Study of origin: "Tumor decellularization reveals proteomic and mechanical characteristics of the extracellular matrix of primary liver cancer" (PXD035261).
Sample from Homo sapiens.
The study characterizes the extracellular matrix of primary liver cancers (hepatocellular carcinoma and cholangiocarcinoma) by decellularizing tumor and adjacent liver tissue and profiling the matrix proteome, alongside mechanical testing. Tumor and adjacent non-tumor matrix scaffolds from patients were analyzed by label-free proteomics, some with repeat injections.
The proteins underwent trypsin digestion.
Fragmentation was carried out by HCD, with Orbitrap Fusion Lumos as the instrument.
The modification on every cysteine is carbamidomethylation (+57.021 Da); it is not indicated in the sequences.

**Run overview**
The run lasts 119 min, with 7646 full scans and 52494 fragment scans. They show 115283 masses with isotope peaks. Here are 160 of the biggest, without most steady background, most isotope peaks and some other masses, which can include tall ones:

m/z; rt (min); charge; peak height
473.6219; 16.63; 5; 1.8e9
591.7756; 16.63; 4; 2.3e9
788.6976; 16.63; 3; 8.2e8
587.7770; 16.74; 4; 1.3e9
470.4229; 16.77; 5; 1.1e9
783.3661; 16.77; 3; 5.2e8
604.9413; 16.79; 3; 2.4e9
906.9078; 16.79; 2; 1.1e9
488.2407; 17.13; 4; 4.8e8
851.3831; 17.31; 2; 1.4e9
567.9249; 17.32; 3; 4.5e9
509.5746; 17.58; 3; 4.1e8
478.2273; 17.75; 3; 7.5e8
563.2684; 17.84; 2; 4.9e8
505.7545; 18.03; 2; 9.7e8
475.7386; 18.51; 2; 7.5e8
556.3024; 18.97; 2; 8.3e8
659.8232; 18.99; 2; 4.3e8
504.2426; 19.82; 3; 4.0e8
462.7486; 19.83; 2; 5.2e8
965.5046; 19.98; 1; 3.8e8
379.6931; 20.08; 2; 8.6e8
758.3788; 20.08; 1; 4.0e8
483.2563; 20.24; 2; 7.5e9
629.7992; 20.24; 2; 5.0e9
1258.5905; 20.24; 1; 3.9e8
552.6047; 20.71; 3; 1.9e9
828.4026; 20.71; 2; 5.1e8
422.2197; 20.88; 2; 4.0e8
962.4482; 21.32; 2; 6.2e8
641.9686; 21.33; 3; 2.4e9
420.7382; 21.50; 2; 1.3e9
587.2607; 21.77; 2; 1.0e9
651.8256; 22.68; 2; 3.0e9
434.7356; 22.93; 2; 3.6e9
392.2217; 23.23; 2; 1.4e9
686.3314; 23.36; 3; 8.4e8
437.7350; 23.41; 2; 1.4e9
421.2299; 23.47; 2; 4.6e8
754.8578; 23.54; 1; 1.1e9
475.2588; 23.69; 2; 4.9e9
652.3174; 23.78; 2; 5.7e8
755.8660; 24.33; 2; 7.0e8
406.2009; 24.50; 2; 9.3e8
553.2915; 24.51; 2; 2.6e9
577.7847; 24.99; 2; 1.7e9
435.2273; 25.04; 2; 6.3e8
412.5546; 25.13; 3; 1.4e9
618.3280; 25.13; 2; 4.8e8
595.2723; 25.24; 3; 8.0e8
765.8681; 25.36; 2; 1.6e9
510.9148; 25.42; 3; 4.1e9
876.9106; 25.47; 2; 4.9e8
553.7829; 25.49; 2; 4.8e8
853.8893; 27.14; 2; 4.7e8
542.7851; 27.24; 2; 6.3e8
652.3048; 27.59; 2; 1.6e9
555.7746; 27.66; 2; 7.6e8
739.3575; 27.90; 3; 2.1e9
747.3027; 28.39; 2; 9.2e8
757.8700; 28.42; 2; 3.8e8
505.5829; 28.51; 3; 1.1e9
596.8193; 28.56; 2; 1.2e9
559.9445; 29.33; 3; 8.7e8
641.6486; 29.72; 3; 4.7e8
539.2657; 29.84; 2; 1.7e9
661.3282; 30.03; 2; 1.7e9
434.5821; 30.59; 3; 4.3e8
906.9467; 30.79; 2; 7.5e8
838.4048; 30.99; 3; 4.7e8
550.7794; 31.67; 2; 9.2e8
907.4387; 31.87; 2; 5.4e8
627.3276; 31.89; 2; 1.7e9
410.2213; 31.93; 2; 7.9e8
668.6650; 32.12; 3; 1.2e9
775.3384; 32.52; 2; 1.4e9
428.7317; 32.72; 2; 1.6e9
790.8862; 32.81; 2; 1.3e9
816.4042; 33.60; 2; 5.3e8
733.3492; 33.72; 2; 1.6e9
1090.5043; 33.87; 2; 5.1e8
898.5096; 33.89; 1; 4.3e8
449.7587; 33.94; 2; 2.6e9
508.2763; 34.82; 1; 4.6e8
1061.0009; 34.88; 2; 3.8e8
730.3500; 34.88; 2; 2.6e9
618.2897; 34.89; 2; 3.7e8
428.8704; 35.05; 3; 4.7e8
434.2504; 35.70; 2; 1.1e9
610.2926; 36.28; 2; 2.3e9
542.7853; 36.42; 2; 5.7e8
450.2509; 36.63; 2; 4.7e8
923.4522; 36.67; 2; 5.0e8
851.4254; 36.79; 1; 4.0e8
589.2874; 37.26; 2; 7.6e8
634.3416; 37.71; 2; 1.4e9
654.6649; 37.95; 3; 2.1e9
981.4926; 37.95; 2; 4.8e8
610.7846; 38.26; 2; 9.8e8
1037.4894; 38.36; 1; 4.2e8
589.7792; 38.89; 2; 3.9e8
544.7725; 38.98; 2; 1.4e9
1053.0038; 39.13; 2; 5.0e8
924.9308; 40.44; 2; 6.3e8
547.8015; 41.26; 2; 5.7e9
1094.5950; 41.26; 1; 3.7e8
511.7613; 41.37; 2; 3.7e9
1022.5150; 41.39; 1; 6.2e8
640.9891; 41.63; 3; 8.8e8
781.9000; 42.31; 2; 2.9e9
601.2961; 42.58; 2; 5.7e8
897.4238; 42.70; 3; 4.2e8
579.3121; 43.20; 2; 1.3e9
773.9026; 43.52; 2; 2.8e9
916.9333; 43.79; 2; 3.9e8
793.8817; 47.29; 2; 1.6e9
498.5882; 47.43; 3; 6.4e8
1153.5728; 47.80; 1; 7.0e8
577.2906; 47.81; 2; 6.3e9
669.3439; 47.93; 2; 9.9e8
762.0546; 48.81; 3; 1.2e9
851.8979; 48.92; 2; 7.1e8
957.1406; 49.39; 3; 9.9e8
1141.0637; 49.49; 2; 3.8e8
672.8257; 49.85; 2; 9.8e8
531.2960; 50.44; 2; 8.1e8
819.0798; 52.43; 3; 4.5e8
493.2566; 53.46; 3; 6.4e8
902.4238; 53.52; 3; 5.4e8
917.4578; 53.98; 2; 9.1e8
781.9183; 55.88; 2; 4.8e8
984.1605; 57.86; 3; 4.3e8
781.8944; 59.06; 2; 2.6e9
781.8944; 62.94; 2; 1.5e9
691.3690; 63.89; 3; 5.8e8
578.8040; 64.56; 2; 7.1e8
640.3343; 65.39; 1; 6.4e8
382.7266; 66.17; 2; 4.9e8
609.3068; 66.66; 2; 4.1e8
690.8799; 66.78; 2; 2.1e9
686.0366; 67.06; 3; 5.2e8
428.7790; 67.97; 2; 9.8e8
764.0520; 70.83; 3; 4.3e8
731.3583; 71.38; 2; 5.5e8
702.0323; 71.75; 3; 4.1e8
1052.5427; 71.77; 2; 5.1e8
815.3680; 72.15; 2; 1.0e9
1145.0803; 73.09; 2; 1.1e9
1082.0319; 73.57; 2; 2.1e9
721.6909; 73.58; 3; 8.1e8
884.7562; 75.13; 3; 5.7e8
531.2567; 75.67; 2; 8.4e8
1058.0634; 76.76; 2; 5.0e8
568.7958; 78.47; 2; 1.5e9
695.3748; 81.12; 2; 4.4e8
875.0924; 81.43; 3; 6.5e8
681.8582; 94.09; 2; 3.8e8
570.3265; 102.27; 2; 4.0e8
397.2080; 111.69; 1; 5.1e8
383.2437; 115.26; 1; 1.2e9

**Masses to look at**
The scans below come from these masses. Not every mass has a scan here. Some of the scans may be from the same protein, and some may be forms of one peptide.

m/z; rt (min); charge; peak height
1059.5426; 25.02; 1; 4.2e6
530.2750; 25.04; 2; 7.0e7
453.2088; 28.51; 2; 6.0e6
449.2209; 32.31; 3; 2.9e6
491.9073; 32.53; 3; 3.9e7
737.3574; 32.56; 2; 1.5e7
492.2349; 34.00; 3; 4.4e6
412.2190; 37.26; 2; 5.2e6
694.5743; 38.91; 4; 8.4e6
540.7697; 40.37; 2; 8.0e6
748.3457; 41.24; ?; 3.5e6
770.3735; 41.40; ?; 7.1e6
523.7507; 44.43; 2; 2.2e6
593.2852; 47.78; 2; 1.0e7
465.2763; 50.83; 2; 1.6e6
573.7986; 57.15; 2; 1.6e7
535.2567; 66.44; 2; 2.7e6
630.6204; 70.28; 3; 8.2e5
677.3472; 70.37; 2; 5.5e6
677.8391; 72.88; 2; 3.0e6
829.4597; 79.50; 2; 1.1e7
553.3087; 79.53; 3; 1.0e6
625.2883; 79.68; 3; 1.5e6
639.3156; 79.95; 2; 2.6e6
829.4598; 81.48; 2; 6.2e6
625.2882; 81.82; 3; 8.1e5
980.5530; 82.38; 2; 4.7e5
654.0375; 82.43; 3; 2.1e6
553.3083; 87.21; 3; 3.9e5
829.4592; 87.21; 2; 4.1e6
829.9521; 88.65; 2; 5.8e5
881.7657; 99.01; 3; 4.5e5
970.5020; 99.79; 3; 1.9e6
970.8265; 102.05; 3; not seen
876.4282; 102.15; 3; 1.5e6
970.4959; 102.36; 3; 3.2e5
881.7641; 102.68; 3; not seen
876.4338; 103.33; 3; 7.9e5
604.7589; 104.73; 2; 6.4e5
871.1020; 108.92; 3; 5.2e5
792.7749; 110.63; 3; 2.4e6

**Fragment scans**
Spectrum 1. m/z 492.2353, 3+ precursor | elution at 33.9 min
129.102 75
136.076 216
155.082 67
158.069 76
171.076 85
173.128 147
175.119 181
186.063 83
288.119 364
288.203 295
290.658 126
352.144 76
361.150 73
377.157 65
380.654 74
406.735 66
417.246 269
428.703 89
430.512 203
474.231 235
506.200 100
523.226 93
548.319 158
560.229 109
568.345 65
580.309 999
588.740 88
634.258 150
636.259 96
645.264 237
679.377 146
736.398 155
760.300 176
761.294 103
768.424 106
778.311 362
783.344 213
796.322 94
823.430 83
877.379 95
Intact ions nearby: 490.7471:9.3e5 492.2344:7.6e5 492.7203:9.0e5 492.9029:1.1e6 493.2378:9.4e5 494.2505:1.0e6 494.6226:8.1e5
Candidate: QAGHEQ[Deamidated]SGVYELR, 0.50; Q[Deamidated]AGHEQSGVYELR, 0.45
Fragment annotation for the first candidate:
- 136.08: Imm-Y
- 175.12: y1
- 288.20: y2
- 290.66: y4^2+
- 361.15: b7-H2O^2+
- 377.16: b4-NH3
- 417.25: y3
- 506.20: b5-NH3
- 523.23: b5
- 580.31: y4
- 634.26: b6-H2O
- 679.38: y5
- 736.40: y6
- 778.31: b8-H2O
- 796.32: b8
- 823.43: y7
- 877.38: b9-H2O

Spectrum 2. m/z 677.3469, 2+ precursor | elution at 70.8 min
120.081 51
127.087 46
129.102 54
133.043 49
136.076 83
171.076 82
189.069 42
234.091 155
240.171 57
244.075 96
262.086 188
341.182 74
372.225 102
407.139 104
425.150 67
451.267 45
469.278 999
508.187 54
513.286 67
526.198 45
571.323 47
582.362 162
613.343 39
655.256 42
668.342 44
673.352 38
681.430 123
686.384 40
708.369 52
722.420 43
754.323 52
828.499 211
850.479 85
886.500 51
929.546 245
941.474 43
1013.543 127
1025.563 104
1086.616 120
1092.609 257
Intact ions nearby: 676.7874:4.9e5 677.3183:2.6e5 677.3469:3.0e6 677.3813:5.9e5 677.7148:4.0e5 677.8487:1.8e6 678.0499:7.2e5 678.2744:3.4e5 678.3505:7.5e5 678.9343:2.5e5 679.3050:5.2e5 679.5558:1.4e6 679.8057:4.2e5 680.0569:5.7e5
Candidate: CTYTFVLPPQK, 0.99
Fragment annotation:
- 120.08: Imm-F
- 129.10: y1-H2O
- 133.04: a1
- 136.08: Imm-Y
- 234.09: a2
- 244.08: b2-H2O
- 262.09: b2
- 372.23: y3
- 407.14: b3-H2O
- 425.15: b3
- 451.27: y4-H2O
- 469.28: y4
- 508.19: b4-H2O
- 526.20: b4
- 582.36: y5
- 655.26: b5-H2O
- 668.34: prec-H2O^2+
- 681.43: y6
- 754.32: b6-H2O
- 828.50: y7
- 929.55: y8
- 1092.61: y9

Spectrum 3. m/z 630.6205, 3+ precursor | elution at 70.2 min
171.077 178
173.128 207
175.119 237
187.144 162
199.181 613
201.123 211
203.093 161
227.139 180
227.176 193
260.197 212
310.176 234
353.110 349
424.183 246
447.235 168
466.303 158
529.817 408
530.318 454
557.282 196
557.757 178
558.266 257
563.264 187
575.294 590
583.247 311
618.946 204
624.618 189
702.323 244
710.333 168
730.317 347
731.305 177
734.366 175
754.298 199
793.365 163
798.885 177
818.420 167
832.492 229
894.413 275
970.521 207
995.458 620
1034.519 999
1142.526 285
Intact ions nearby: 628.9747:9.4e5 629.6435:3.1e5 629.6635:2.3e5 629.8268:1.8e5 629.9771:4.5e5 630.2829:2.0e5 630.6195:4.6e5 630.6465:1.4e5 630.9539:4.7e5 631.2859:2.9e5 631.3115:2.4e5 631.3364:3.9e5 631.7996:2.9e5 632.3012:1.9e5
Candidate: QDGSVNFFTTW[Dioxidation]QHYK, 0.90
Fragment annotation:
- 310.18: y2
- 447.24: y3
- 557.28: y4-H2O
- 558.27: y4-NH3
- 575.29: y4
- 583.25: b6-H2O
- 624.62: prec-H2O^3+
- 702.32: y10^2+
- 730.32: b7-H2O
- 731.31: b7-NH3
- 793.37: y5
- 894.41: y6
- 995.46: y7
- 1142.53: y8

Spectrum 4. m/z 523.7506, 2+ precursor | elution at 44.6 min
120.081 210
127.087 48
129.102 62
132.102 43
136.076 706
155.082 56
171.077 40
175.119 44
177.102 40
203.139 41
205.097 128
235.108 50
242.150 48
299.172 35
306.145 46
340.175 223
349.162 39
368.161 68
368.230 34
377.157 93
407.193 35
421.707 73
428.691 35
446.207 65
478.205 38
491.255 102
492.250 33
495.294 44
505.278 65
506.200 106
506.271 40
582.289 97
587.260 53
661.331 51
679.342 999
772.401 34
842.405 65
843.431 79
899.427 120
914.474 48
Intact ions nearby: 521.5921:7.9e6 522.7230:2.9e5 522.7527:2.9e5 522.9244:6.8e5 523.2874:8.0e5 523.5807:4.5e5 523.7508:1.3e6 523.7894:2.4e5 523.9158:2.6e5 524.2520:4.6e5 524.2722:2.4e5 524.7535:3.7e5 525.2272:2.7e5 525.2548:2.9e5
Candidate: FGYPGYQSK, 0.98
Fragment annotation:
- 120.08: Imm-F
- 127.09: PG-CO internal
- 129.10: y1-H2O
- 136.08: Imm-Y
- 155.08: PG internal
- 177.10: a2
- 205.10: b2
- 340.18: y6^2+
- 368.16: b3
- 421.71: y7^2+
- 446.21: PGYQ internal
- 582.29: y5
- 661.33: y6-H2O
- 679.34: y6
- 842.41: y7
- 899.43: y8

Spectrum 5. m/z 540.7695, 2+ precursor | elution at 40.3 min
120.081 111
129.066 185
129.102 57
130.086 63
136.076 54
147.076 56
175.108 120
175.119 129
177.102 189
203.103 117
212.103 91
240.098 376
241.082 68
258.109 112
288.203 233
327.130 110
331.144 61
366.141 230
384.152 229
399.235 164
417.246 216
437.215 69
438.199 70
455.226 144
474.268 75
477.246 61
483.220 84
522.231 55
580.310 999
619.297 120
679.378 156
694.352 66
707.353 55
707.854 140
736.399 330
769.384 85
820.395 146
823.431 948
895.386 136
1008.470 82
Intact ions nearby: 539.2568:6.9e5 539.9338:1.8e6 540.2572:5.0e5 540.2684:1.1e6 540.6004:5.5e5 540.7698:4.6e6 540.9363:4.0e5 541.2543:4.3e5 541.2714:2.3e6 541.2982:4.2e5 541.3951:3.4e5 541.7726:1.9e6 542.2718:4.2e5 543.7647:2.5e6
Candidate: EQSGVYELR, 0.99
Fragment annotation:
- 136.08: Imm-Y
- 175.12: y1
- 240.10: b2-H2O
- 241.08: b2-NH3
- 258.11: b2
- 288.20: y2
- 327.13: b3-H2O
- 384.15: b4-H2O
- 399.24: y3-H2O
- 417.25: y3
- 483.22: b5-H2O
- 580.31: y4
- 679.38: y5
- 736.40: y6
- 823.43: y7

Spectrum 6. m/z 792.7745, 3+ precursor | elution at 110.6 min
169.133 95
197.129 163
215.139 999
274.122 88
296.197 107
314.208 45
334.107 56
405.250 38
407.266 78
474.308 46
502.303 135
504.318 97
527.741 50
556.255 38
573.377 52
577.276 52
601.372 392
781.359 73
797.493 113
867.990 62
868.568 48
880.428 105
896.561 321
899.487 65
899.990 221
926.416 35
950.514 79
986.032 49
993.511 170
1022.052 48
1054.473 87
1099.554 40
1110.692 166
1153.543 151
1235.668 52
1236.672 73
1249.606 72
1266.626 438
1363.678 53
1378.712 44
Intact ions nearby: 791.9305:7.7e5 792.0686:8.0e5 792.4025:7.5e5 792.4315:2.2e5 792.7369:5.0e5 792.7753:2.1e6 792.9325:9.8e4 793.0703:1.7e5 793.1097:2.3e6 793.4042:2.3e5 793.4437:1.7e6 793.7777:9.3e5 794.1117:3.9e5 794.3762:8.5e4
Candidate: LCPGGAGGQQQVLPPPPLVPVVPV, 0.90
Fragment annotation:
- 197.13: y2-H2O
- 215.14: y2
- 274.12: b2
- 296.20: y3-H2O
- 314.21: y3
- 405.25: LPPP internal
- 407.27: VLPP internal
- 502.30: PPPPL internal
- 504.32: PPPLV internal
- 556.26: b6
- 601.37: PPPPLV internal
- 926.42: b10
- 1054.47: b11
- 1110.69: y11
- 1153.54: b12
- 1249.61: b13-NH3
- 1266.63: b13
- 1363.68: b14

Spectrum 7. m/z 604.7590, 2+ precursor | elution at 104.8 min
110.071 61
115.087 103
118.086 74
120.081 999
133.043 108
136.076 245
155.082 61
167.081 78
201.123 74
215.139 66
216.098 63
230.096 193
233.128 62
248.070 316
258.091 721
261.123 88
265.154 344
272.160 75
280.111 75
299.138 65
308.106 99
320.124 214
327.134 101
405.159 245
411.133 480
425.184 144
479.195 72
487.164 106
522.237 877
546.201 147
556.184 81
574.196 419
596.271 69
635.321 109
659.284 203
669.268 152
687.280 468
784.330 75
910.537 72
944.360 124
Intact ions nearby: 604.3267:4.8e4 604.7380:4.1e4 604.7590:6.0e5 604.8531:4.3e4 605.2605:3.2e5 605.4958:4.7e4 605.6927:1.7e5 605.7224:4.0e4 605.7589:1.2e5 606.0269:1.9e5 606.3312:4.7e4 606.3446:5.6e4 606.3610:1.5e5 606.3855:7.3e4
Candidate: SCYYLPCFV, 0.99
Fragment annotation:
- 118.09: y1
- 120.08: Imm-F
- 133.04: Imm-C(cam)
- 136.08: Imm-Y
- 230.10: PC-CO internal
- 248.07: b2
- 258.09: PC internal
- 265.15: y2
- 280.11: CF-CO internal
- 299.14: YY-CO internal
- 308.11: CF internal
- 327.13: YY internal
- 405.16: PCF internal
- 411.13: b3
- 425.18: y3
- 487.16: CYY internal
- 522.24: y4
- 546.20: a4
- 556.18: b4-H2O
- 574.20: b4
- 635.32: y5
- 659.28: a5
- 669.27: b5-H2O
- 687.28: b5
- 784.33: b6
- 944.36: b7

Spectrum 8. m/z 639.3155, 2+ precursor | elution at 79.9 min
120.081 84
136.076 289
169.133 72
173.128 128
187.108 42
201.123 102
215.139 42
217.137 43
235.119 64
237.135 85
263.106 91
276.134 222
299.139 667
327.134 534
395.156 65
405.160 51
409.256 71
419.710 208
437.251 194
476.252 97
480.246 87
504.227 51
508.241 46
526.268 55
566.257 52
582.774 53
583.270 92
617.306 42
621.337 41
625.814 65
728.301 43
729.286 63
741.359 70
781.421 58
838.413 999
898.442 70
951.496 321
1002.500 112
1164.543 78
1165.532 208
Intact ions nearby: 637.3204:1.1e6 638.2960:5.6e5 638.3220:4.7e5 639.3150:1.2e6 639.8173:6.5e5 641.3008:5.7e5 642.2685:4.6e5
Candidate: YYLPCFVTSK, 0.55
Fragment annotation:
- 120.08: Imm-F
- 136.08: Imm-Y
- 173.13: VT-CO internal
- 201.12: VT internal
- 299.14: a2
- 327.13: b2
- 405.16: PCF internal
- 419.71: y7^2+
- 476.25: y8^2+
- 504.23: PCFV internal
- 741.36: y6
- 838.41: y7
- 951.50: y8

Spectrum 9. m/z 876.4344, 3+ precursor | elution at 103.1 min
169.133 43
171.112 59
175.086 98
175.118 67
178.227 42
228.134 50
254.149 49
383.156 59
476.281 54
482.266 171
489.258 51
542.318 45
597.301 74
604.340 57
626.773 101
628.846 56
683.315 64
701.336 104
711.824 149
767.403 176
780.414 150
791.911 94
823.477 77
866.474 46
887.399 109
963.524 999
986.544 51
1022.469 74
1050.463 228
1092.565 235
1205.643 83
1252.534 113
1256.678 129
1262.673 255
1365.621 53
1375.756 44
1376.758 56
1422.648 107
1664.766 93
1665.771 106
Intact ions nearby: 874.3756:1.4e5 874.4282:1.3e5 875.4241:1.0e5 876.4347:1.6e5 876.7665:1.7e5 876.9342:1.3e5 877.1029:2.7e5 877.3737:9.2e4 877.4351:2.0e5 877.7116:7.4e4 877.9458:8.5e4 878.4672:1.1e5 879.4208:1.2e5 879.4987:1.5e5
Candidate: AGFGRPDGEYW[Oxidation]LGLEPVYQLTSR, 0.90
Fragment annotation:
- 171.11: LG internal
- 175.12: y1
- 476.28: y4
- 482.27: y8^2+
- 489.26: b5
- 604.34: y5
- 626.77: b11^2+
- 683.32: b12^2+
- 701.34: b7
- 711.82: b13^2+
- 767.40: y6
- 780.41: y13-H2O^2+
- 866.47: y7
- 887.40: b9
- 963.52: y8
- 1022.47: a10
- 1050.46: b10
- 1092.57: y9
- 1205.64: y10
- 1252.53: b11
- 1262.67: y11
- 1365.62: b12
- 1375.76: y12
- 1376.76: y12 isotope
- 1422.65: b13
- 1664.77: b15
- 1665.77: b15 isotope

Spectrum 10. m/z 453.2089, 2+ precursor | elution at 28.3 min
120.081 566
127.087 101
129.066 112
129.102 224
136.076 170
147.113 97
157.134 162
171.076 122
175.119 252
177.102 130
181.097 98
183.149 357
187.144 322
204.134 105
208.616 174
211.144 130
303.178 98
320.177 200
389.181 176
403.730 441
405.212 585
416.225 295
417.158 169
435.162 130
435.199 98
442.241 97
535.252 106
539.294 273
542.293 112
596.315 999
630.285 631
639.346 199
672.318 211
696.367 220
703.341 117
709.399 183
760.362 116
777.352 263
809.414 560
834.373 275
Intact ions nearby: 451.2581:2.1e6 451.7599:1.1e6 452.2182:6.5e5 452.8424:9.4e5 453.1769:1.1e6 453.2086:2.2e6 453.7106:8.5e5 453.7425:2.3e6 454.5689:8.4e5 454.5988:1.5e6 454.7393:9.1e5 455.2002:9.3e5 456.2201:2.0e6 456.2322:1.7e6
Candidate: AGFGRPDGE, 0.95
Fragment annotation:
- 120.08: Imm-F
- 129.07: b2
- 389.18: y7^2+
- 417.16: y4
- 630.29: y6
- 777.35: y7
- 834.37: y8

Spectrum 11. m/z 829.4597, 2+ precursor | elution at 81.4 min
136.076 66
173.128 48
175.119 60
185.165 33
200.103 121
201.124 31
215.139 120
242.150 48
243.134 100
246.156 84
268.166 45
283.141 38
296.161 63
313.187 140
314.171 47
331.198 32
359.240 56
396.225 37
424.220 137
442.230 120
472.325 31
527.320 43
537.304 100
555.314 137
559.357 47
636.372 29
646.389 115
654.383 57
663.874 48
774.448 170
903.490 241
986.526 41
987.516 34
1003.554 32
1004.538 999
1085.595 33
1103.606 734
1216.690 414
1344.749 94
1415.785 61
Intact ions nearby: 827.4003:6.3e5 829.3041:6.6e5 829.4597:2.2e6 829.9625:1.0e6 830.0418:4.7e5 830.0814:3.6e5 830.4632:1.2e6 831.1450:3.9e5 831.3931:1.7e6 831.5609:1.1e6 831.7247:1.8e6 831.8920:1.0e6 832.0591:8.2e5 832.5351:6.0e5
Candidate: ELAQLVTQ[Deamidated]QSSLIAR, 0.98
Fragment annotation:
- 173.13: VT-CO internal
- 175.12: y1
- 200.10: AQ internal
- 201.12: VT internal
- 215.14: a2
- 242.15: QL internal
- 243.13: b2
- 246.16: y2
- 296.16: b3-H2O
- 313.19: LAQ internal
- 314.17: b3
- 359.24: y3
- 424.22: b4-H2O
- 442.23: b4
- 472.33: y4
- 527.32: a5
- 537.30: b5-H2O
- 555.31: b5
- 559.36: y5
- 636.37: b6-H2O
- 646.39: y6
- 654.38: b6
- 663.87: y12-H2O^2+
- 774.45: y7
- 903.49: y8
- 986.53: y9-H2O
- 987.52: y9-NH3
- 1004.54: y9
- 1085.60: y10-H2O
- 1103.61: y10
- 1216.69: y11
- 1344.75: y12
- 1415.79: y13

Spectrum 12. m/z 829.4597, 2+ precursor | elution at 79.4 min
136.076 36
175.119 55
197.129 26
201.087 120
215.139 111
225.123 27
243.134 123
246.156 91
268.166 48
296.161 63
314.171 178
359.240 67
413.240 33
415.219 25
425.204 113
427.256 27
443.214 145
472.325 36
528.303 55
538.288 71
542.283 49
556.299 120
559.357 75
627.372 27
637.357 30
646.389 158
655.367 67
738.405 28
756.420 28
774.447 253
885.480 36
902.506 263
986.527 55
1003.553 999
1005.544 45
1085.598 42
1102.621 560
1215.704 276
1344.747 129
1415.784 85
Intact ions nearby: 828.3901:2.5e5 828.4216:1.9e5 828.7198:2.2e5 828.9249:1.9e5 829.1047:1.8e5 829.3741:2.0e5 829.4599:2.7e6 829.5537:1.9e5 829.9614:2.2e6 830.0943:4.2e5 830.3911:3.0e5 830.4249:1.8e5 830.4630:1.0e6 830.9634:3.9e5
Same precursor as scan 11, but 2 min earlier. A modification may sit on another residue here, which would move the fragments between the two sites. Shared peaks include that scan's y2, y3, y4, y5, y6, y7, y12 and y13.
Candidate: ELAQ[Deamidated]LVTQQSSLIAR, 0.99
Fragment annotation:
- 175.12: y1
- 201.09: AQ[Deamidated] internal
- 215.14: a2
- 225.12: b2-H2O
- 243.13: b2
- 246.16: y2
- 296.16: b3-H2O
- 314.17: b3
- 359.24: y3
- 413.24: AQ[Deamidated]LV internal
- 415.22: a4
- 425.20: b4-H2O
- 427.26: LAQ[Deamidated]L internal
- 443.21: b4
- 472.33: y4
- 528.30: a5
- 538.29: b5-H2O
- 556.30: b5
- 559.36: y5
- 627.37: a6
- 637.36: b6-H2O
- 646.39: y6
- 655.37: b6
- 738.41: b7-H2O
- 756.42: b7
- 774.45: y7
- 885.48: y8-NH3
- 902.51: y8
- 986.53: y9-NH3
- 1003.55: y9
- 1085.60: y10-NH3
- 1102.62: y10
- 1215.70: y11
- 1344.75: y12
- 1415.78: y13

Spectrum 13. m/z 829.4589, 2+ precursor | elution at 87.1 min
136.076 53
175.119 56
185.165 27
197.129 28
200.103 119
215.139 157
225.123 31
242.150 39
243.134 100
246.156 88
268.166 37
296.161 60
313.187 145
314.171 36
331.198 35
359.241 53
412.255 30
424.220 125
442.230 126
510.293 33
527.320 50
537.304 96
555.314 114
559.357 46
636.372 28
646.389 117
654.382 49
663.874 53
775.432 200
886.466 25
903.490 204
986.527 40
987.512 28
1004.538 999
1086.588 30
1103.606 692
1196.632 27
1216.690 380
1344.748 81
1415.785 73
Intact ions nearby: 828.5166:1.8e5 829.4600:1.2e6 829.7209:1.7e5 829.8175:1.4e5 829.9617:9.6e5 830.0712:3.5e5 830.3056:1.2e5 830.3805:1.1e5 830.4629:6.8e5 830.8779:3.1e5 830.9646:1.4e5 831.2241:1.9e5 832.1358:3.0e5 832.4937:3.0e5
Same precursor as scan 11, but 6 min later. A modification may sit on another residue here, which would move the fragments between the two sites. The peaks in common include scan 11's y5, y6, y8, y9, y10, y11, y12 and y13.
Candidate: ELAQLVTQQ[Deamidated]SSLIAR, 0.99
Fragment annotation:
- 175.12: y1
- 200.10: AQ internal
- 215.14: a2
- 225.12: b2-H2O
- 242.15: QL internal
- 243.13: b2
- 246.16: y2
- 296.16: b3-H2O
- 313.19: LAQ internal
- 314.17: b3
- 359.24: y3
- 412.26: AQLV internal
- 424.22: b4-H2O
- 442.23: b4
- 527.32: a5
- 537.30: b5-H2O
- 555.31: b5
- 559.36: y5
- 636.37: b6-H2O
- 646.39: y6
- 654.38: b6
- 663.87: y12-H2O^2+
- 775.43: y7
- 886.47: y8-NH3
- 903.49: y8
- 986.53: y9-H2O
- 987.51: y9-NH3
- 1004.54: y9
- 1086.59: y10-NH3
- 1103.61: y10
- 1216.69: y11
- 1344.75: y12
- 1415.79: y13

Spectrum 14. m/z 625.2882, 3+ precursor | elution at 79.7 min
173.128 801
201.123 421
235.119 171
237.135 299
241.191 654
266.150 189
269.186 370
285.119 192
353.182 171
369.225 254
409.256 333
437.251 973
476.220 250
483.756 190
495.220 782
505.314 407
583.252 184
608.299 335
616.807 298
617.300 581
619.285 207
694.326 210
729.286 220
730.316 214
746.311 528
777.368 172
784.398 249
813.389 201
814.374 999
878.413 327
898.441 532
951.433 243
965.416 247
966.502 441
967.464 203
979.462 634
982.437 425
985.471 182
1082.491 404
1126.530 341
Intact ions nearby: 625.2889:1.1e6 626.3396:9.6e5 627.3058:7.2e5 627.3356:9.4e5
Candidate: QDGSVNFFTTW[Oxidation]QHYK, 0.35
Fragment annotation:
- 583.25: b6-H2O
- 619.29: prec-H2O^3+
- 694.33: y10^2+
- 730.32: b7-H2O
- 777.37: y5
- 878.41: y6
- 979.46: y7
- 1126.53: y8

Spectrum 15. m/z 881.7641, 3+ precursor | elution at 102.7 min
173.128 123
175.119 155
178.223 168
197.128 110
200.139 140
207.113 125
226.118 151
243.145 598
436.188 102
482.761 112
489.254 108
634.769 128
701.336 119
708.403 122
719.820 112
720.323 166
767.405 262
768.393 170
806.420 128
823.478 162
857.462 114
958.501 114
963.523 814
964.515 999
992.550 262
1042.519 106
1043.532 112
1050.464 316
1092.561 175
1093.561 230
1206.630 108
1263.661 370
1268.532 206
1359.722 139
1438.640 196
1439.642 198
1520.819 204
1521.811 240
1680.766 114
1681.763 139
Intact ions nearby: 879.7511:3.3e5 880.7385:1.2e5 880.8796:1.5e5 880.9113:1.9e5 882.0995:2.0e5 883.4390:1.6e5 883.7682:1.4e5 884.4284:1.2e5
Candidate: AGFGRPDGEYW[Dioxidation]LGLEPVYQLTSR, 0.40
Fragment annotation:
- 175.12: y1
- 489.25: b5
- 634.77: b11^2+
- 701.34: b7
- 719.82: b13^2+
- 720.32: b13^2+ isotope
- 767.41: y6
- 963.52: y8
- 1050.46: b10
- 1092.56: y9
- 1093.56: y9 isotope
- 1268.53: b11
- 1438.64: b13
- 1439.64: b13 isotope
- 1680.77: b15
- 1681.76: b15 isotope

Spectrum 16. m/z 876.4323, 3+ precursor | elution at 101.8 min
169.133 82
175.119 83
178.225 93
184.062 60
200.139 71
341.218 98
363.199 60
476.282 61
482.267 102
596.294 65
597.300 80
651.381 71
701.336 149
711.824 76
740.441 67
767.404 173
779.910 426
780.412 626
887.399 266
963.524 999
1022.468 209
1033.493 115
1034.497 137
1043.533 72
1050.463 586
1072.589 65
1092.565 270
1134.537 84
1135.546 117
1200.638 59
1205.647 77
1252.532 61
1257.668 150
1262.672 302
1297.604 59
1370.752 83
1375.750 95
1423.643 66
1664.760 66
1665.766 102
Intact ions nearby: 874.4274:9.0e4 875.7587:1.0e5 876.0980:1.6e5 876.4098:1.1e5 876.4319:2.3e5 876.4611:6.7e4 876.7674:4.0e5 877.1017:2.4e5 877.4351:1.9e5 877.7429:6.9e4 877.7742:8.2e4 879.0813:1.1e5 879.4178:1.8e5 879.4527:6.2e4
The same precursor as scan 9. The peaks in common include that scan's y4, y6, y8, y8^2+, y9, y10, y11 and y12.
Candidate: AGFGRPDGEYW[Oxidation]LGLEPVYQLTSR, 0.90
Fragment annotation:
- 175.12: y1
- 363.20: y3
- 476.28: y4
- 482.27: y8^2+
- 701.34: b7
- 711.82: b13^2+
- 767.40: y6
- 780.41: y13-H2O^2+
- 887.40: b9
- 963.52: y8
- 1022.47: a10
- 1050.46: b10
- 1092.57: y9
- 1205.65: y10
- 1252.53: b11
- 1262.67: y11
- 1375.75: y12
- 1664.76: b15
- 1665.77: b15 isotope

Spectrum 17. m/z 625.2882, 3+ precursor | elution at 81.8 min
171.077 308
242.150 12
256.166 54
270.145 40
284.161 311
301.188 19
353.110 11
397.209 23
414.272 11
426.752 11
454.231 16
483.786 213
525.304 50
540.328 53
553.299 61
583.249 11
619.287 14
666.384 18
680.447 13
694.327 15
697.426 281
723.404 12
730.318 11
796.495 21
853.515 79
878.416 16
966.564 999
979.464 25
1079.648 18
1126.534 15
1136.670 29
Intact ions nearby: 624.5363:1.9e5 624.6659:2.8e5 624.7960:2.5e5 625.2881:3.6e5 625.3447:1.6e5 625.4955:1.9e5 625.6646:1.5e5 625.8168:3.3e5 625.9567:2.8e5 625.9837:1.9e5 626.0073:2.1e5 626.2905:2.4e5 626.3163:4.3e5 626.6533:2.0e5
Candidate: QDGSVNFFTTW[Oxidation]QHYK, 0.35
Fragment annotation:
- 583.25: b6-H2O
- 619.29: prec-H2O^3+
- 694.33: y10^2+
- 730.32: b7-H2O
- 878.42: y6
- 979.46: y7
- 1126.53: y8

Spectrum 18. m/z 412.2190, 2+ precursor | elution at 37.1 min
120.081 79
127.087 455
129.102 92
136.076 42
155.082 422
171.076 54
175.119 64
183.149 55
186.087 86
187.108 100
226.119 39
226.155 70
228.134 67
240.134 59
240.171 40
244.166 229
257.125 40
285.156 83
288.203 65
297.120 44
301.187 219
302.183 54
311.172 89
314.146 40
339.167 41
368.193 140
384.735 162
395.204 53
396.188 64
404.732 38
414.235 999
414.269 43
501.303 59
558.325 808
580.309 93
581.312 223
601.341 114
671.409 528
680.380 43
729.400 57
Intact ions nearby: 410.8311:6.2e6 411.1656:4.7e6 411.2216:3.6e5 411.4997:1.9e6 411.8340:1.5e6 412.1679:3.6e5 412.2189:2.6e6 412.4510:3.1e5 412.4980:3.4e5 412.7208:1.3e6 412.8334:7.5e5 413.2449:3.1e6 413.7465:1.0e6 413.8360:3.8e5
Candidate: SGVYELR, 0.45
Fragment annotation:
- 136.08: Imm-Y
- 175.12: y1
- 226.12: b3-H2O
- 288.20: y2
- 580.31: y4

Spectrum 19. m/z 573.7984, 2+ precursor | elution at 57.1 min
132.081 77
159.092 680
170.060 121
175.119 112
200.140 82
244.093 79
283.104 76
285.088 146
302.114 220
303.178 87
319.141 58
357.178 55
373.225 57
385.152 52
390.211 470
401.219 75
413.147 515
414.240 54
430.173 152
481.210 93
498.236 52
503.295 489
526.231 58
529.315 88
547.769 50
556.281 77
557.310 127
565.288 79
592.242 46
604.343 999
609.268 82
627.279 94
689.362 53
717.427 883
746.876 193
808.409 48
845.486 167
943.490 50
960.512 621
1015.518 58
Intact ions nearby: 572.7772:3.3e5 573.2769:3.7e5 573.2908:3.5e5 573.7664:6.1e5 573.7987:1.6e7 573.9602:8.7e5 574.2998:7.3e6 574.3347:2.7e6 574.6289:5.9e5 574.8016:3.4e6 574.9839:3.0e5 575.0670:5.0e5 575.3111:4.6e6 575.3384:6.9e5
Candidate: WDQLTLSQR, 0.99
Fragment annotation:
- 159.09: Imm-W
- 175.12: y1
- 244.09: DQ internal
- 302.11: b2
- 303.18: y2
- 357.18: DQL internal
- 390.21: y3
- 413.15: b3-NH3
- 414.24: y7-H2O^2+
- 430.17: b3
- 503.30: y4
- 526.23: b4-NH3
- 565.29: prec-NH3^2+
- 604.34: y5
- 627.28: b5-NH3
- 717.43: y6
- 845.49: y7
- 943.49: y8-NH3
- 960.51: y8

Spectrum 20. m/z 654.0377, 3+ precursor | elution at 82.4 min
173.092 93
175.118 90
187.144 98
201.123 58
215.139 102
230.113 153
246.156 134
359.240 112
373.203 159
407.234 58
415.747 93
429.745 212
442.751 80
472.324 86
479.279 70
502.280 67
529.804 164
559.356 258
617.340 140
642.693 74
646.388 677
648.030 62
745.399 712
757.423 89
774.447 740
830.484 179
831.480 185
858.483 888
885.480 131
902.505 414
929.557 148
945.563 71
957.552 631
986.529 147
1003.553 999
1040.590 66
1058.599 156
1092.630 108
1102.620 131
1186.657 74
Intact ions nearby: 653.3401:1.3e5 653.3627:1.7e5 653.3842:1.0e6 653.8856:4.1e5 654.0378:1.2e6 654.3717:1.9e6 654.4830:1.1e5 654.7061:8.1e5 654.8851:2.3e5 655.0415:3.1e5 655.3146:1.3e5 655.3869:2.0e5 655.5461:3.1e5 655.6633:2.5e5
Compared with scan 11, this peptide measures about 302.19 Da heavier. The peaks in common include that scan's y1, y2, y3, y4, y5, y6 and y7.
Candidate: FRELAQLVTQQSSLIAR, 0.99
Fragment annotation:
- 175.12: y1
- 201.12: VT internal
- 230.11: TQ internal
- 246.16: y2
- 359.24: y3
- 373.20: b6^2+
- 429.75: b7^2+
- 442.75: y8-H2O^2+
- 472.32: y4
- 479.28: b8^2+
- 502.28: y9^2+
- 529.80: b9^2+
- 559.36: y5
- 617.34: b5
- 646.39: y6
- 648.03: prec-H2O^3+
- 745.40: b6
- 757.42: y7-NH3
- 774.45: y7
- 830.48: a7
- 831.48: a7 isotope
- 858.48: b7
- 885.48: y8-NH3
- 902.51: y8
- 929.56: a8
- 957.55: b8
- 986.53: y9-NH3
- 1003.55: y9
- 1040.59: b9-H2O
- 1058.60: b9
- 1102.62: y10
- 1186.66: b10

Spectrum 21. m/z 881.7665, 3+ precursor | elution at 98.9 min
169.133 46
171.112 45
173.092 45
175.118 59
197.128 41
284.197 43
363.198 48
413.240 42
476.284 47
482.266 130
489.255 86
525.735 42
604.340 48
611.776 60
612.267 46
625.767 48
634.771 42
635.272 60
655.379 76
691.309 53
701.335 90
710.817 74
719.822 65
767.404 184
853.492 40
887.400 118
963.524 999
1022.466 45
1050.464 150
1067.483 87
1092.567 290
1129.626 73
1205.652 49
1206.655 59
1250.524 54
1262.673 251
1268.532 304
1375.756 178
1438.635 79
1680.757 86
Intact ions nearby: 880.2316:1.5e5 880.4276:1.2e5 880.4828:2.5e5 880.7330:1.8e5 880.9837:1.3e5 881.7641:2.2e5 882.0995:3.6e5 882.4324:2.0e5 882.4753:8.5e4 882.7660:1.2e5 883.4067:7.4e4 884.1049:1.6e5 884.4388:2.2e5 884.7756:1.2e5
Compared with scan 9, the neutral mass is about 16.00 Da heavier. Recurring here: that scan's y5, y6, y8, y8^2+, y9, y10, y11 and y12. Moved by the same mass, divided by the ion's charge: that scan's b11 to 1268.53, b11^2+ to 634.77, b12^2+ to 691.31, b13 to 1438.64, b13^2+ to 719.82.
Candidate: AGFGRPDGEYW[Dioxidation]LGLEPVYQLTSR, 0.90
Fragment annotation:
- 169.13: PV-CO internal
- 171.11: LG internal
- 175.12: y1
- 197.13: PV internal
- 284.20: LGL internal
- 363.20: y3
- 413.24: LGLE internal
- 476.28: y4
- 482.27: y8^2+
- 489.26: b5
- 525.74: b10^2+
- 604.34: y5
- 625.77: b11-H2O^2+
- 634.77: b11^2+
- 635.27: b11^2+ isotope
- 691.31: b12^2+
- 701.34: b7
- 710.82: b13-H2O^2+
- 719.82: b13^2+
- 767.40: y6
- 887.40: b9
- 963.52: y8
- 1022.47: a10
- 1050.46: b10
- 1092.57: y9
- 1205.65: y10
- 1206.66: y10 isotope
- 1250.52: b11-H2O
- 1262.67: y11
- 1268.53: b11
- 1375.76: y12
- 1438.64: b13
- 1680.76: b15

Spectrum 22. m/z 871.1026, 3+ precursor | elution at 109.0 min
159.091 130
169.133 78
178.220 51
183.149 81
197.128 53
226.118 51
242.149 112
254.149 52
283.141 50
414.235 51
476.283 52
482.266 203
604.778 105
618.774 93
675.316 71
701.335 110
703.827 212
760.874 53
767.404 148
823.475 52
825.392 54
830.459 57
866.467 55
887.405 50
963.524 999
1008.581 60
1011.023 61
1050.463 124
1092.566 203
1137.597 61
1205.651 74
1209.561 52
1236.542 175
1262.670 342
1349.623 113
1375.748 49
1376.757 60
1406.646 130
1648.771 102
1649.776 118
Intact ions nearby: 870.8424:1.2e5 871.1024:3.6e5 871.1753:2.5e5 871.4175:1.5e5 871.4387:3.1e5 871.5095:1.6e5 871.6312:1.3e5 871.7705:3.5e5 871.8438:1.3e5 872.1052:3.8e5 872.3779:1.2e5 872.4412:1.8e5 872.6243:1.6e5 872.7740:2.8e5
Against scan 16, the neutral mass is about 15.99 Da lighter. The peaks in common include scan 16's y4, y6, y8, y8^2+, y9, y10, y11 and y12. Shifted by that mass, divided by the ion's charge: that scan's b11 to 1236.54, b13^2+ to 703.83, b15 to 1648.77.
Candidate: AGFGRPDGEYWLGLEPVYQLTSR, 0.99
Fragment annotation:
- 159.09: Imm-W
- 169.13: PV-CO internal
- 197.13: PV internal
- 242.15: QL internal
- 476.28: y4
- 482.27: y8^2+
- 618.77: b11^2+
- 675.32: b12^2+
- 701.34: b7
- 703.83: b13^2+
- 767.40: y6
- 866.47: y7
- 887.41: b9
- 963.52: y8
- 1050.46: b10
- 1092.57: y9
- 1205.65: y10
- 1236.54: b11
- 1262.67: y11
- 1349.62: b12
- 1375.75: y12
- 1376.76: y12 isotope
- 1406.65: b13
- 1648.77: b15
- 1649.78: b15 isotope

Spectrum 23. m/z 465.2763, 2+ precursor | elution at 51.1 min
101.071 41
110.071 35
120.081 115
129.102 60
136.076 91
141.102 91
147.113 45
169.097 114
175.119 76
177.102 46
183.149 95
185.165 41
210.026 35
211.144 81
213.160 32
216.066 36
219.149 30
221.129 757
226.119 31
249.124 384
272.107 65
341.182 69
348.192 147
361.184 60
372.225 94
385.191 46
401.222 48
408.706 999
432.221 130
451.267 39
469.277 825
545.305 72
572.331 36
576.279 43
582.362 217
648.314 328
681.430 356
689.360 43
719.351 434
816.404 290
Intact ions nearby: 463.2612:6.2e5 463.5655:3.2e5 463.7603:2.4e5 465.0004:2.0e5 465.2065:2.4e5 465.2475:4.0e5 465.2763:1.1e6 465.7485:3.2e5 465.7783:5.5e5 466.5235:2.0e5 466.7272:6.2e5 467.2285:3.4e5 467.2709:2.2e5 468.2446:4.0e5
Against scan 2, the neutral mass is about 424.14 Da lighter. Recurring here: that scan's y3, y4, y5 and y6.
Candidate: TFVLPPQK, 0.99
Fragment annotation:
- 101.07: Imm-Q
- 120.08: Imm-F
- 129.10: y1-H2O
- 147.11: y1
- 183.15: LP-CO internal
- 185.17: VL-CO internal
- 211.14: LP internal
- 213.16: VL internal
- 221.13: a2
- 226.12: PQ internal
- 249.12: b2
- 348.19: b3
- 372.23: y3
- 451.27: y4-H2O
- 469.28: y4
- 582.36: y5
- 681.43: y6

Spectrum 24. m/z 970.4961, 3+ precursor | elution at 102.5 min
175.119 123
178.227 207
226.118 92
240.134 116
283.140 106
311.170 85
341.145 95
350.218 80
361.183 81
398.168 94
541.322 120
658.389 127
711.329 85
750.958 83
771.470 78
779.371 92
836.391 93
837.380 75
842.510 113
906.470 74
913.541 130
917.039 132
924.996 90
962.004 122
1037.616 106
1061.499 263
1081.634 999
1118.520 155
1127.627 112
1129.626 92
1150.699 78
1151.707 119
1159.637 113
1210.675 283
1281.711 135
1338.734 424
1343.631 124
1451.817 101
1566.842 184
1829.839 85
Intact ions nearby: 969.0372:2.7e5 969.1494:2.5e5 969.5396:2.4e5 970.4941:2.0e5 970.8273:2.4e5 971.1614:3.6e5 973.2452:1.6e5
Candidate: AQ[Deamidated]LQHEAGPGAGPGADLGAEPAAALALLGER, 0.60; AQLQ[Deamidated]HEAGPGAGPGADLGAEPAAALALLGER, 0.35
Fragment annotation for the first candidate:
- 175.12: y1
- 226.12: AGP internal
- 240.13: PAA internal
- 283.14: AGPG internal
- 311.17: PAAA internal
- 341.15: PGAD internal
- 361.18: y3
- 541.32: y11^2+
- 658.39: y6
- 771.47: y7
- 779.37: b7
- 836.39: b8
- 842.51: y8
- 913.54: y9
- 925.00: y20^2+
- 1061.50: b11
- 1081.63: y11
- 1118.52: b12
- 1210.68: y12
- 1281.71: y13
- 1338.73: y14
- 1343.63: b15
- 1451.82: y15
- 1566.84: y16

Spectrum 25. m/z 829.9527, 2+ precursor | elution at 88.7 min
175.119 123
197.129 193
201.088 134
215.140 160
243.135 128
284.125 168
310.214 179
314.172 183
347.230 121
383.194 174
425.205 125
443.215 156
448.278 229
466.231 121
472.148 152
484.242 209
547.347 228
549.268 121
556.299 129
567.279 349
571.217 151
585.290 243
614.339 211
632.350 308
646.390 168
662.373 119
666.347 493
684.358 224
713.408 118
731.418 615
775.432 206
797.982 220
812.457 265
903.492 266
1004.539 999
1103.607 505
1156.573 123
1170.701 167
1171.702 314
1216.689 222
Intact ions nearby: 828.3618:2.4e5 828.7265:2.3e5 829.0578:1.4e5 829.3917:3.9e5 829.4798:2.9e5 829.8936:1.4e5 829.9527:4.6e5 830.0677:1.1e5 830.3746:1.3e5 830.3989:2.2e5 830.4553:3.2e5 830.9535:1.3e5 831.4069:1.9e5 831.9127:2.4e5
Relative to scan 11, this peptide measures about 0.99 Da heavier. Shared peaks include scan 11's b2, b3, y1, y6, y8, y9, y10 and y11. Shifted by that mass: that scan's b4 to 443.22, b5 to 556.30, y7 to 775.43.
Candidate: ELAQ[Deamidated]LVTQQ[Deamidated]SSLIAR, 0.98
Fragment annotation:
- 175.12: y1
- 215.14: a2
- 243.14: b2
- 314.17: b3
- 425.21: b4-H2O
- 443.22: b4
- 556.30: b5
- 646.39: y6
- 775.43: y7
- 903.49: y8
- 1004.54: y9
- 1103.61: y10
- 1216.69: y11

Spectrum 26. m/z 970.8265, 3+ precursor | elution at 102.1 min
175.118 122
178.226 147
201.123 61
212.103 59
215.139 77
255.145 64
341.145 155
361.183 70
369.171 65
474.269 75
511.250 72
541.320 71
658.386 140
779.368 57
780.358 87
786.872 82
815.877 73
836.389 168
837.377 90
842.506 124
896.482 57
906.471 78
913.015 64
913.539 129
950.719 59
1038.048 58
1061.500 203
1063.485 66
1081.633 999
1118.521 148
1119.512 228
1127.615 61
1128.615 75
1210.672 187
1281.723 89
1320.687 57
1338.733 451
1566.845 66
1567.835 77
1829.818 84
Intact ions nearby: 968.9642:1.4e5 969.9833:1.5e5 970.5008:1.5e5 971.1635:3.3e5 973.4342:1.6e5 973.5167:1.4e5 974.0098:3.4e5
Candidate: AQ[Deamidated]LQHEAGPGAGPGADLGAEPAAALALLGER at M+1, 0.45; AQLQ[Deamidated]HEAGPGAGPGADLGAEPAAALALLGER at M+1, 0.25
Fragment annotation for the first candidate:
- 175.12: y1
- 212.10: GPG internal
- 341.15: PGAD internal
- 361.18: y3
- 474.27: y4
- 511.25: PGADLG internal
- 541.32: y11^2+
- 658.39: y6
- 779.37: b7
- 836.39: b8
- 842.51: y8
- 896.48: y19^2+
- 913.54: y9
- 1061.50: b11
- 1081.63: y11
- 1118.52: b12
- 1210.67: y12
- 1281.72: y13
- 1338.73: y14
- 1566.85: y16
- 1567.84: y16 isotope

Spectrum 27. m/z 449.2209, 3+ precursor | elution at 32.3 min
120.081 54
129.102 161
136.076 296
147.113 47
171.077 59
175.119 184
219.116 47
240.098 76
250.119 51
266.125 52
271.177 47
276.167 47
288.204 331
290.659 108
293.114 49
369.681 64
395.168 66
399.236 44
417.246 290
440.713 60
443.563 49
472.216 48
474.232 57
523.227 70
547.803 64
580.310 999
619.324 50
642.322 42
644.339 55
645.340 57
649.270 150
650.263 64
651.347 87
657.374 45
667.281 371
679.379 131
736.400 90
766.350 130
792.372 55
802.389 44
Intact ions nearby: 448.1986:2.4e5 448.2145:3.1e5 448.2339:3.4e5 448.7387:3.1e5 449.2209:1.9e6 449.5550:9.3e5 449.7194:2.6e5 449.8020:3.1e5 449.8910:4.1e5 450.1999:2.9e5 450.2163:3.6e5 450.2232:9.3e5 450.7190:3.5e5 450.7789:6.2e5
Relative to scan 5, this peptide measures about 265.12 Da heavier. Recurring here: that scan's y1, y2, y3, y4, y5 and y6. Shifted by that mass: that scan's b2 to 523.23 (b5 here).
Candidate: AGHEQSGVYELR, 0.99
Fragment annotation:
- 136.08: Imm-Y
- 175.12: y1
- 266.13: b3
- 271.18: y2-NH3
- 288.20: y2
- 290.66: y4^2+
- 293.11: YE internal
- 395.17: b4
- 399.24: y3-H2O
- 417.25: y3
- 523.23: b5
- 580.31: y4
- 649.27: b7-H2O
- 667.28: b7
- 679.38: y5
- 736.40: y6
- 766.35: b8

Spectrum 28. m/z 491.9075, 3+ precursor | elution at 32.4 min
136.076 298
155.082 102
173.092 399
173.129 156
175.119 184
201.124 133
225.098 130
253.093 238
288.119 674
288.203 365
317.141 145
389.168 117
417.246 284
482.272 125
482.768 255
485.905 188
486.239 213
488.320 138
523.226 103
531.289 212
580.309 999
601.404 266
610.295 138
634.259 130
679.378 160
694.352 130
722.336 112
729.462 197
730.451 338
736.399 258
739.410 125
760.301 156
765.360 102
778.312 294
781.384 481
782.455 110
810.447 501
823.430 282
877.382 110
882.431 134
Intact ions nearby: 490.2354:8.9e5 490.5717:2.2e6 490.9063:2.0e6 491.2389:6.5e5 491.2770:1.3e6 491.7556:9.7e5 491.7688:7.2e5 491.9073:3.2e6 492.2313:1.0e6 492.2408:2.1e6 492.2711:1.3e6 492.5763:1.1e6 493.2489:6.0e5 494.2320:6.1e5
Relative to scan 27, this peptide measures about 128.06 Da heavier. The peaks in common include that scan's y1, y2, y3, y4, y5 and y6. Moved by the same mass: scan 27's b4 to 523.23 (b5 here).
Candidate: QAGHEQSGVYELR, 0.99
Fragment annotation:
- 136.08: Imm-Y
- 175.12: y1
- 288.20: y2
- 317.14: b6-H2O^2+
- 389.17: b8-H2O^2+
- 417.25: y3
- 485.91: prec-H2O^3+
- 486.24: prec-H2O^3+ isotope
- 523.23: b5
- 580.31: y4
- 634.26: b6-NH3
- 679.38: y5
- 736.40: y6
- 778.31: b8-NH3
- 823.43: y7
- 877.38: b9-NH3

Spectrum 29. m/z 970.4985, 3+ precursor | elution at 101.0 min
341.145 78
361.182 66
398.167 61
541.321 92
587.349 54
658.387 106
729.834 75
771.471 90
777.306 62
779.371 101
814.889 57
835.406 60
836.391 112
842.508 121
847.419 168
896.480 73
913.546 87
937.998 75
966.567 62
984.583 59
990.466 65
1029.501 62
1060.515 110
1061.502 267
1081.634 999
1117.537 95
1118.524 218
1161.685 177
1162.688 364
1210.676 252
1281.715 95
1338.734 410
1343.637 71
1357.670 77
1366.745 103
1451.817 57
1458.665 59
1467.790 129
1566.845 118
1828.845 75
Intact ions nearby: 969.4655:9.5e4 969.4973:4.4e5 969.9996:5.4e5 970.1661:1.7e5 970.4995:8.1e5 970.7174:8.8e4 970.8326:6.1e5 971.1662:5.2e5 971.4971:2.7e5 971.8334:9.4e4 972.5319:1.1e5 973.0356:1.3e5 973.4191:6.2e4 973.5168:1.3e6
Candidate: AQ[Deamidated]LQHEAGPGAGPGADLGAEPAAALALLGER, 0.50; AQLQ[Deamidated]HEAGPGAGPGADLGAEPAAALALLGER, 0.40
Fragment annotation for the first candidate:
- 341.15: PGAD internal
- 361.18: y3
- 541.32: y11^2+
- 587.35: y5
- 658.39: y6
- 729.83: b16^2+
- 771.47: y7
- 779.37: b7
- 814.89: b18^2+
- 836.39: b8
- 842.51: y8
- 896.48: y19^2+
- 913.55: y9
- 966.57: y10-H2O
- 984.58: y10
- 990.47: b10
- 1061.50: b11
- 1081.63: y11
- 1117.54: b25-H2O^2+
- 1118.52: b12
- 1210.68: y12
- 1281.72: y13
- 1338.73: y14
- 1343.64: b15
- 1451.82: y15
- 1458.67: b16
- 1566.85: y16
- 1828.85: b20

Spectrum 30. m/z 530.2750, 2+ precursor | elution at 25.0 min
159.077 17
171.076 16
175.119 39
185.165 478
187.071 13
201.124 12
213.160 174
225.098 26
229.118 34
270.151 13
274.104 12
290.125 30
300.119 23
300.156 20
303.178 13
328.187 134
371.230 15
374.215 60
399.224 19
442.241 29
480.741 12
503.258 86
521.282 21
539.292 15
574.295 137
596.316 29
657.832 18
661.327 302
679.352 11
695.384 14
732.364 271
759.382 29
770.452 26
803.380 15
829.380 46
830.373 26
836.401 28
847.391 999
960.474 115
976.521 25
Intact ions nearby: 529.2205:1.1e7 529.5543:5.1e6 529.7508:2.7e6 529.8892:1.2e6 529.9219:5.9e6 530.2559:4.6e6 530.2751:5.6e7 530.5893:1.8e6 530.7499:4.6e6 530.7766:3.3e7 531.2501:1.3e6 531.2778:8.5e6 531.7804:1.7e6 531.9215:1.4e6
Candidate: VLN[Deamidated]ASAEAQR, 0.99
Fragment annotation:
- 159.08: AS internal
- 175.12: y1
- 185.17: a2
- 187.07: N[Deamidated]A internal
- 201.12: LN[Deamidated]-CO internal
- 213.16: b2
- 229.12: LN[Deamidated] internal
- 274.10: N[Deamidated]AS internal
- 300.16: LN[Deamidated]A internal
- 303.18: y2
- 328.19: b3
- 371.23: a4
- 374.22: y3
- 399.22: b4
- 480.74: y9^2+
- 503.26: y4
- 574.30: y5
- 661.33: y6
- 732.36: y7
- 829.38: y8-H2O
- 830.37: y8-NH3
- 847.39: y8
- 960.47: y9

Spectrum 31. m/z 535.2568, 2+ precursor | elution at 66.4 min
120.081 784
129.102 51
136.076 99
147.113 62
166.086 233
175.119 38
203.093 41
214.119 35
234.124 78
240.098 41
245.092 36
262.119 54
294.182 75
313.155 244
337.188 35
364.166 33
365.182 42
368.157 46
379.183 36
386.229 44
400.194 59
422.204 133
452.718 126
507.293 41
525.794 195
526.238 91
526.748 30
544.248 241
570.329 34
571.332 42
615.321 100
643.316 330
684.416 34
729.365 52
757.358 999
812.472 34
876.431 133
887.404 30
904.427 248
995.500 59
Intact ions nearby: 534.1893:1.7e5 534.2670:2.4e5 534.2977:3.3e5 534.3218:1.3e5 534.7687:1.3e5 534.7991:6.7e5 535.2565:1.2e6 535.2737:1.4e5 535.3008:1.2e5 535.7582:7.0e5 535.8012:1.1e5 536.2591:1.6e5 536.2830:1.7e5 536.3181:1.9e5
Candidate: RQDGSVNFF, 0.99
Fragment annotation:
- 120.08: Imm-F
- 166.09: y1
- 214.12: VN internal
- 234.12: NF-CO internal
- 262.12: NF internal
- 313.16: y2
- 379.18: b7^2+
- 400.19: b3
- 452.72: b8^2+
- 526.24: b5-H2O
- 526.75: prec-NH3^2+
- 544.25: b5
- 615.32: a6
- 643.32: b6
- 729.37: a7
- 757.36: b7
- 876.43: a8
- 887.40: b8-NH3
- 904.43: b8

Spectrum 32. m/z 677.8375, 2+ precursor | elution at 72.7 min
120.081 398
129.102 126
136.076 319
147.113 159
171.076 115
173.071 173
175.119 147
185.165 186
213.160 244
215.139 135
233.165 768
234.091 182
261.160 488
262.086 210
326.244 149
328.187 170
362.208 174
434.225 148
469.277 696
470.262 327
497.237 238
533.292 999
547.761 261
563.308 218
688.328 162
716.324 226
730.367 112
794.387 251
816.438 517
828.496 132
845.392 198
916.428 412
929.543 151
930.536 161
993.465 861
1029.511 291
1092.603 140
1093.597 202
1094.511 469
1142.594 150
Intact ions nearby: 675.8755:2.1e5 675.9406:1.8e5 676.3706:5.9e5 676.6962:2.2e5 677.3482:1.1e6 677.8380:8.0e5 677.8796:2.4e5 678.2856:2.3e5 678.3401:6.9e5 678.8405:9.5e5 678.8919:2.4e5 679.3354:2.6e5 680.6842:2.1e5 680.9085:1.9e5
Candidate: unidentified

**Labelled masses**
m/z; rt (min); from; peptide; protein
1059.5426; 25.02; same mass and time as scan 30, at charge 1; VLN[Deamidated]ASAEAQR; ANGPTL6
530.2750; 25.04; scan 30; VLN[Deamidated]ASAEAQR; ANGPTL6
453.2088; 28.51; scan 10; AGFGRPDGE; ANGPTL6
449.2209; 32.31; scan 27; AGHEQSGVYELR; ANGPTL6
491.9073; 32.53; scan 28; QAGHEQSGVYELR; ANGPTL6
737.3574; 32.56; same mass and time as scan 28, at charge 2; QAGHEQSGVYELR; ANGPTL6
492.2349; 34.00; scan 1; QAGHEQ[Deamidated]SGVYELR (site uncertain); ANGPTL6
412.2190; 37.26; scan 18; SGVYELR (only a guess); ANGPTL6, if the peptide is right
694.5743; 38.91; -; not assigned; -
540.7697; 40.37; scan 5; EQSGVYELR; ANGPTL6
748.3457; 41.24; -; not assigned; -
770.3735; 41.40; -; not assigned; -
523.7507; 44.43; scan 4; FGYPGYQSK; TIMP3
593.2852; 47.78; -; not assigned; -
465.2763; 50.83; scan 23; TFVLPPQK; ANGPTL6
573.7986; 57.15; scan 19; WDQLTLSQR; TIMP3
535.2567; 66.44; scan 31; RQDGSVNFF; ANGPTL6
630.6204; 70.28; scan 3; QDGSVNFFTTW[Dioxidation]QHYK; ANGPTL6
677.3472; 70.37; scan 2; CTYTFVLPPQK; ANGPTL6
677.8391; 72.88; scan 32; not assigned; -
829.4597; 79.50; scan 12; ELAQ[Deamidated]LVTQQSSLIAR; ANGPTL6
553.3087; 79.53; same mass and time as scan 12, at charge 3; ELAQ[Deamidated]LVTQQSSLIAR; ANGPTL6
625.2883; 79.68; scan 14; QDGSVNFFTTW[Oxidation]QHYK (only a guess); ANGPTL6, if the peptide is right
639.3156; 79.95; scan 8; YYLPCFVTSK (uncertain); TIMP3, if the peptide is right
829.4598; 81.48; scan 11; ELAQLVTQ[Deamidated]QSSLIAR; ANGPTL6
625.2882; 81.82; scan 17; QDGSVNFFTTW[Oxidation]QHYK (only a guess); ANGPTL6, if the peptide is right
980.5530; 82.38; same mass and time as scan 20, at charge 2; FRELAQLVTQQSSLIAR; ANGPTL6
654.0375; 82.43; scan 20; FRELAQLVTQQSSLIAR; ANGPTL6
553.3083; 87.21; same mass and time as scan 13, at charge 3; ELAQLVTQQ[Deamidated]SSLIAR; ANGPTL6
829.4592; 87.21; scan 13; ELAQLVTQQ[Deamidated]SSLIAR; ANGPTL6
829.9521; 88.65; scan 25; ELAQ[Deamidated]LVTQQ[Deamidated]SSLIAR; ANGPTL6
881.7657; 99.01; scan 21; AGFGRPDGEYW[Dioxidation]LGLEPVYQLTSR; ANGPTL6
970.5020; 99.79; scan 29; AQ[Deamidated]LQHEAGPGAGPGADLGAEPAAALALLGER (site uncertain); ANGPTL6
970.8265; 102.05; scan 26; AQ[Deamidated]LQHEAGPGAGPGADLGAEPAAALALLGER at M+1 (only a guess); ANGPTL6, if the peptide is right
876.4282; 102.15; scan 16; AGFGRPDGEYW[Oxidation]LGLEPVYQLTSR; ANGPTL6
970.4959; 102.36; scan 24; AQ[Deamidated]LQHEAGPGAGPGADLGAEPAAALALLGER (site uncertain); ANGPTL6
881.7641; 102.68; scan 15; AGFGRPDGEYW[Dioxidation]LGLEPVYQLTSR (only a guess); ANGPTL6, if the peptide is right
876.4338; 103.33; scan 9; AGFGRPDGEYW[Oxidation]LGLEPVYQLTSR; ANGPTL6
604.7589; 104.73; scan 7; SCYYLPCFV; TIMP3
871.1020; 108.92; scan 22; AGFGRPDGEYWLGLEPVYQLTSR; ANGPTL6
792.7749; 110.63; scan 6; LCPGGAGGQQQVLPPPPLVPVVPV; ANGPTL6

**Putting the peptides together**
- Scans 1, 2, 3, 5, 6, 9, 10, 11, 12, 13, 16, 20, 21, 22, 23, 24, 25, 27, 28, 29, 30 and 31: 14 peptides of Angiopoietin-related protein 6 (ANGPTL6, Q8NI99). These scans cover residues 27-37, 112-152, 164-180, 184-207, 265-277 and 302-340 of its 470 residues. Scans 14, 15, 17, 18 and 26 may belong here too.
- Scans 4, 7 and 19: 3 peptides of Metalloproteinase inhibitor 3 (TIMP3, P35625). These scans cover residues 124-132, 149-157 and 172-180 of its 211 residues. Scan 8 may belong here too.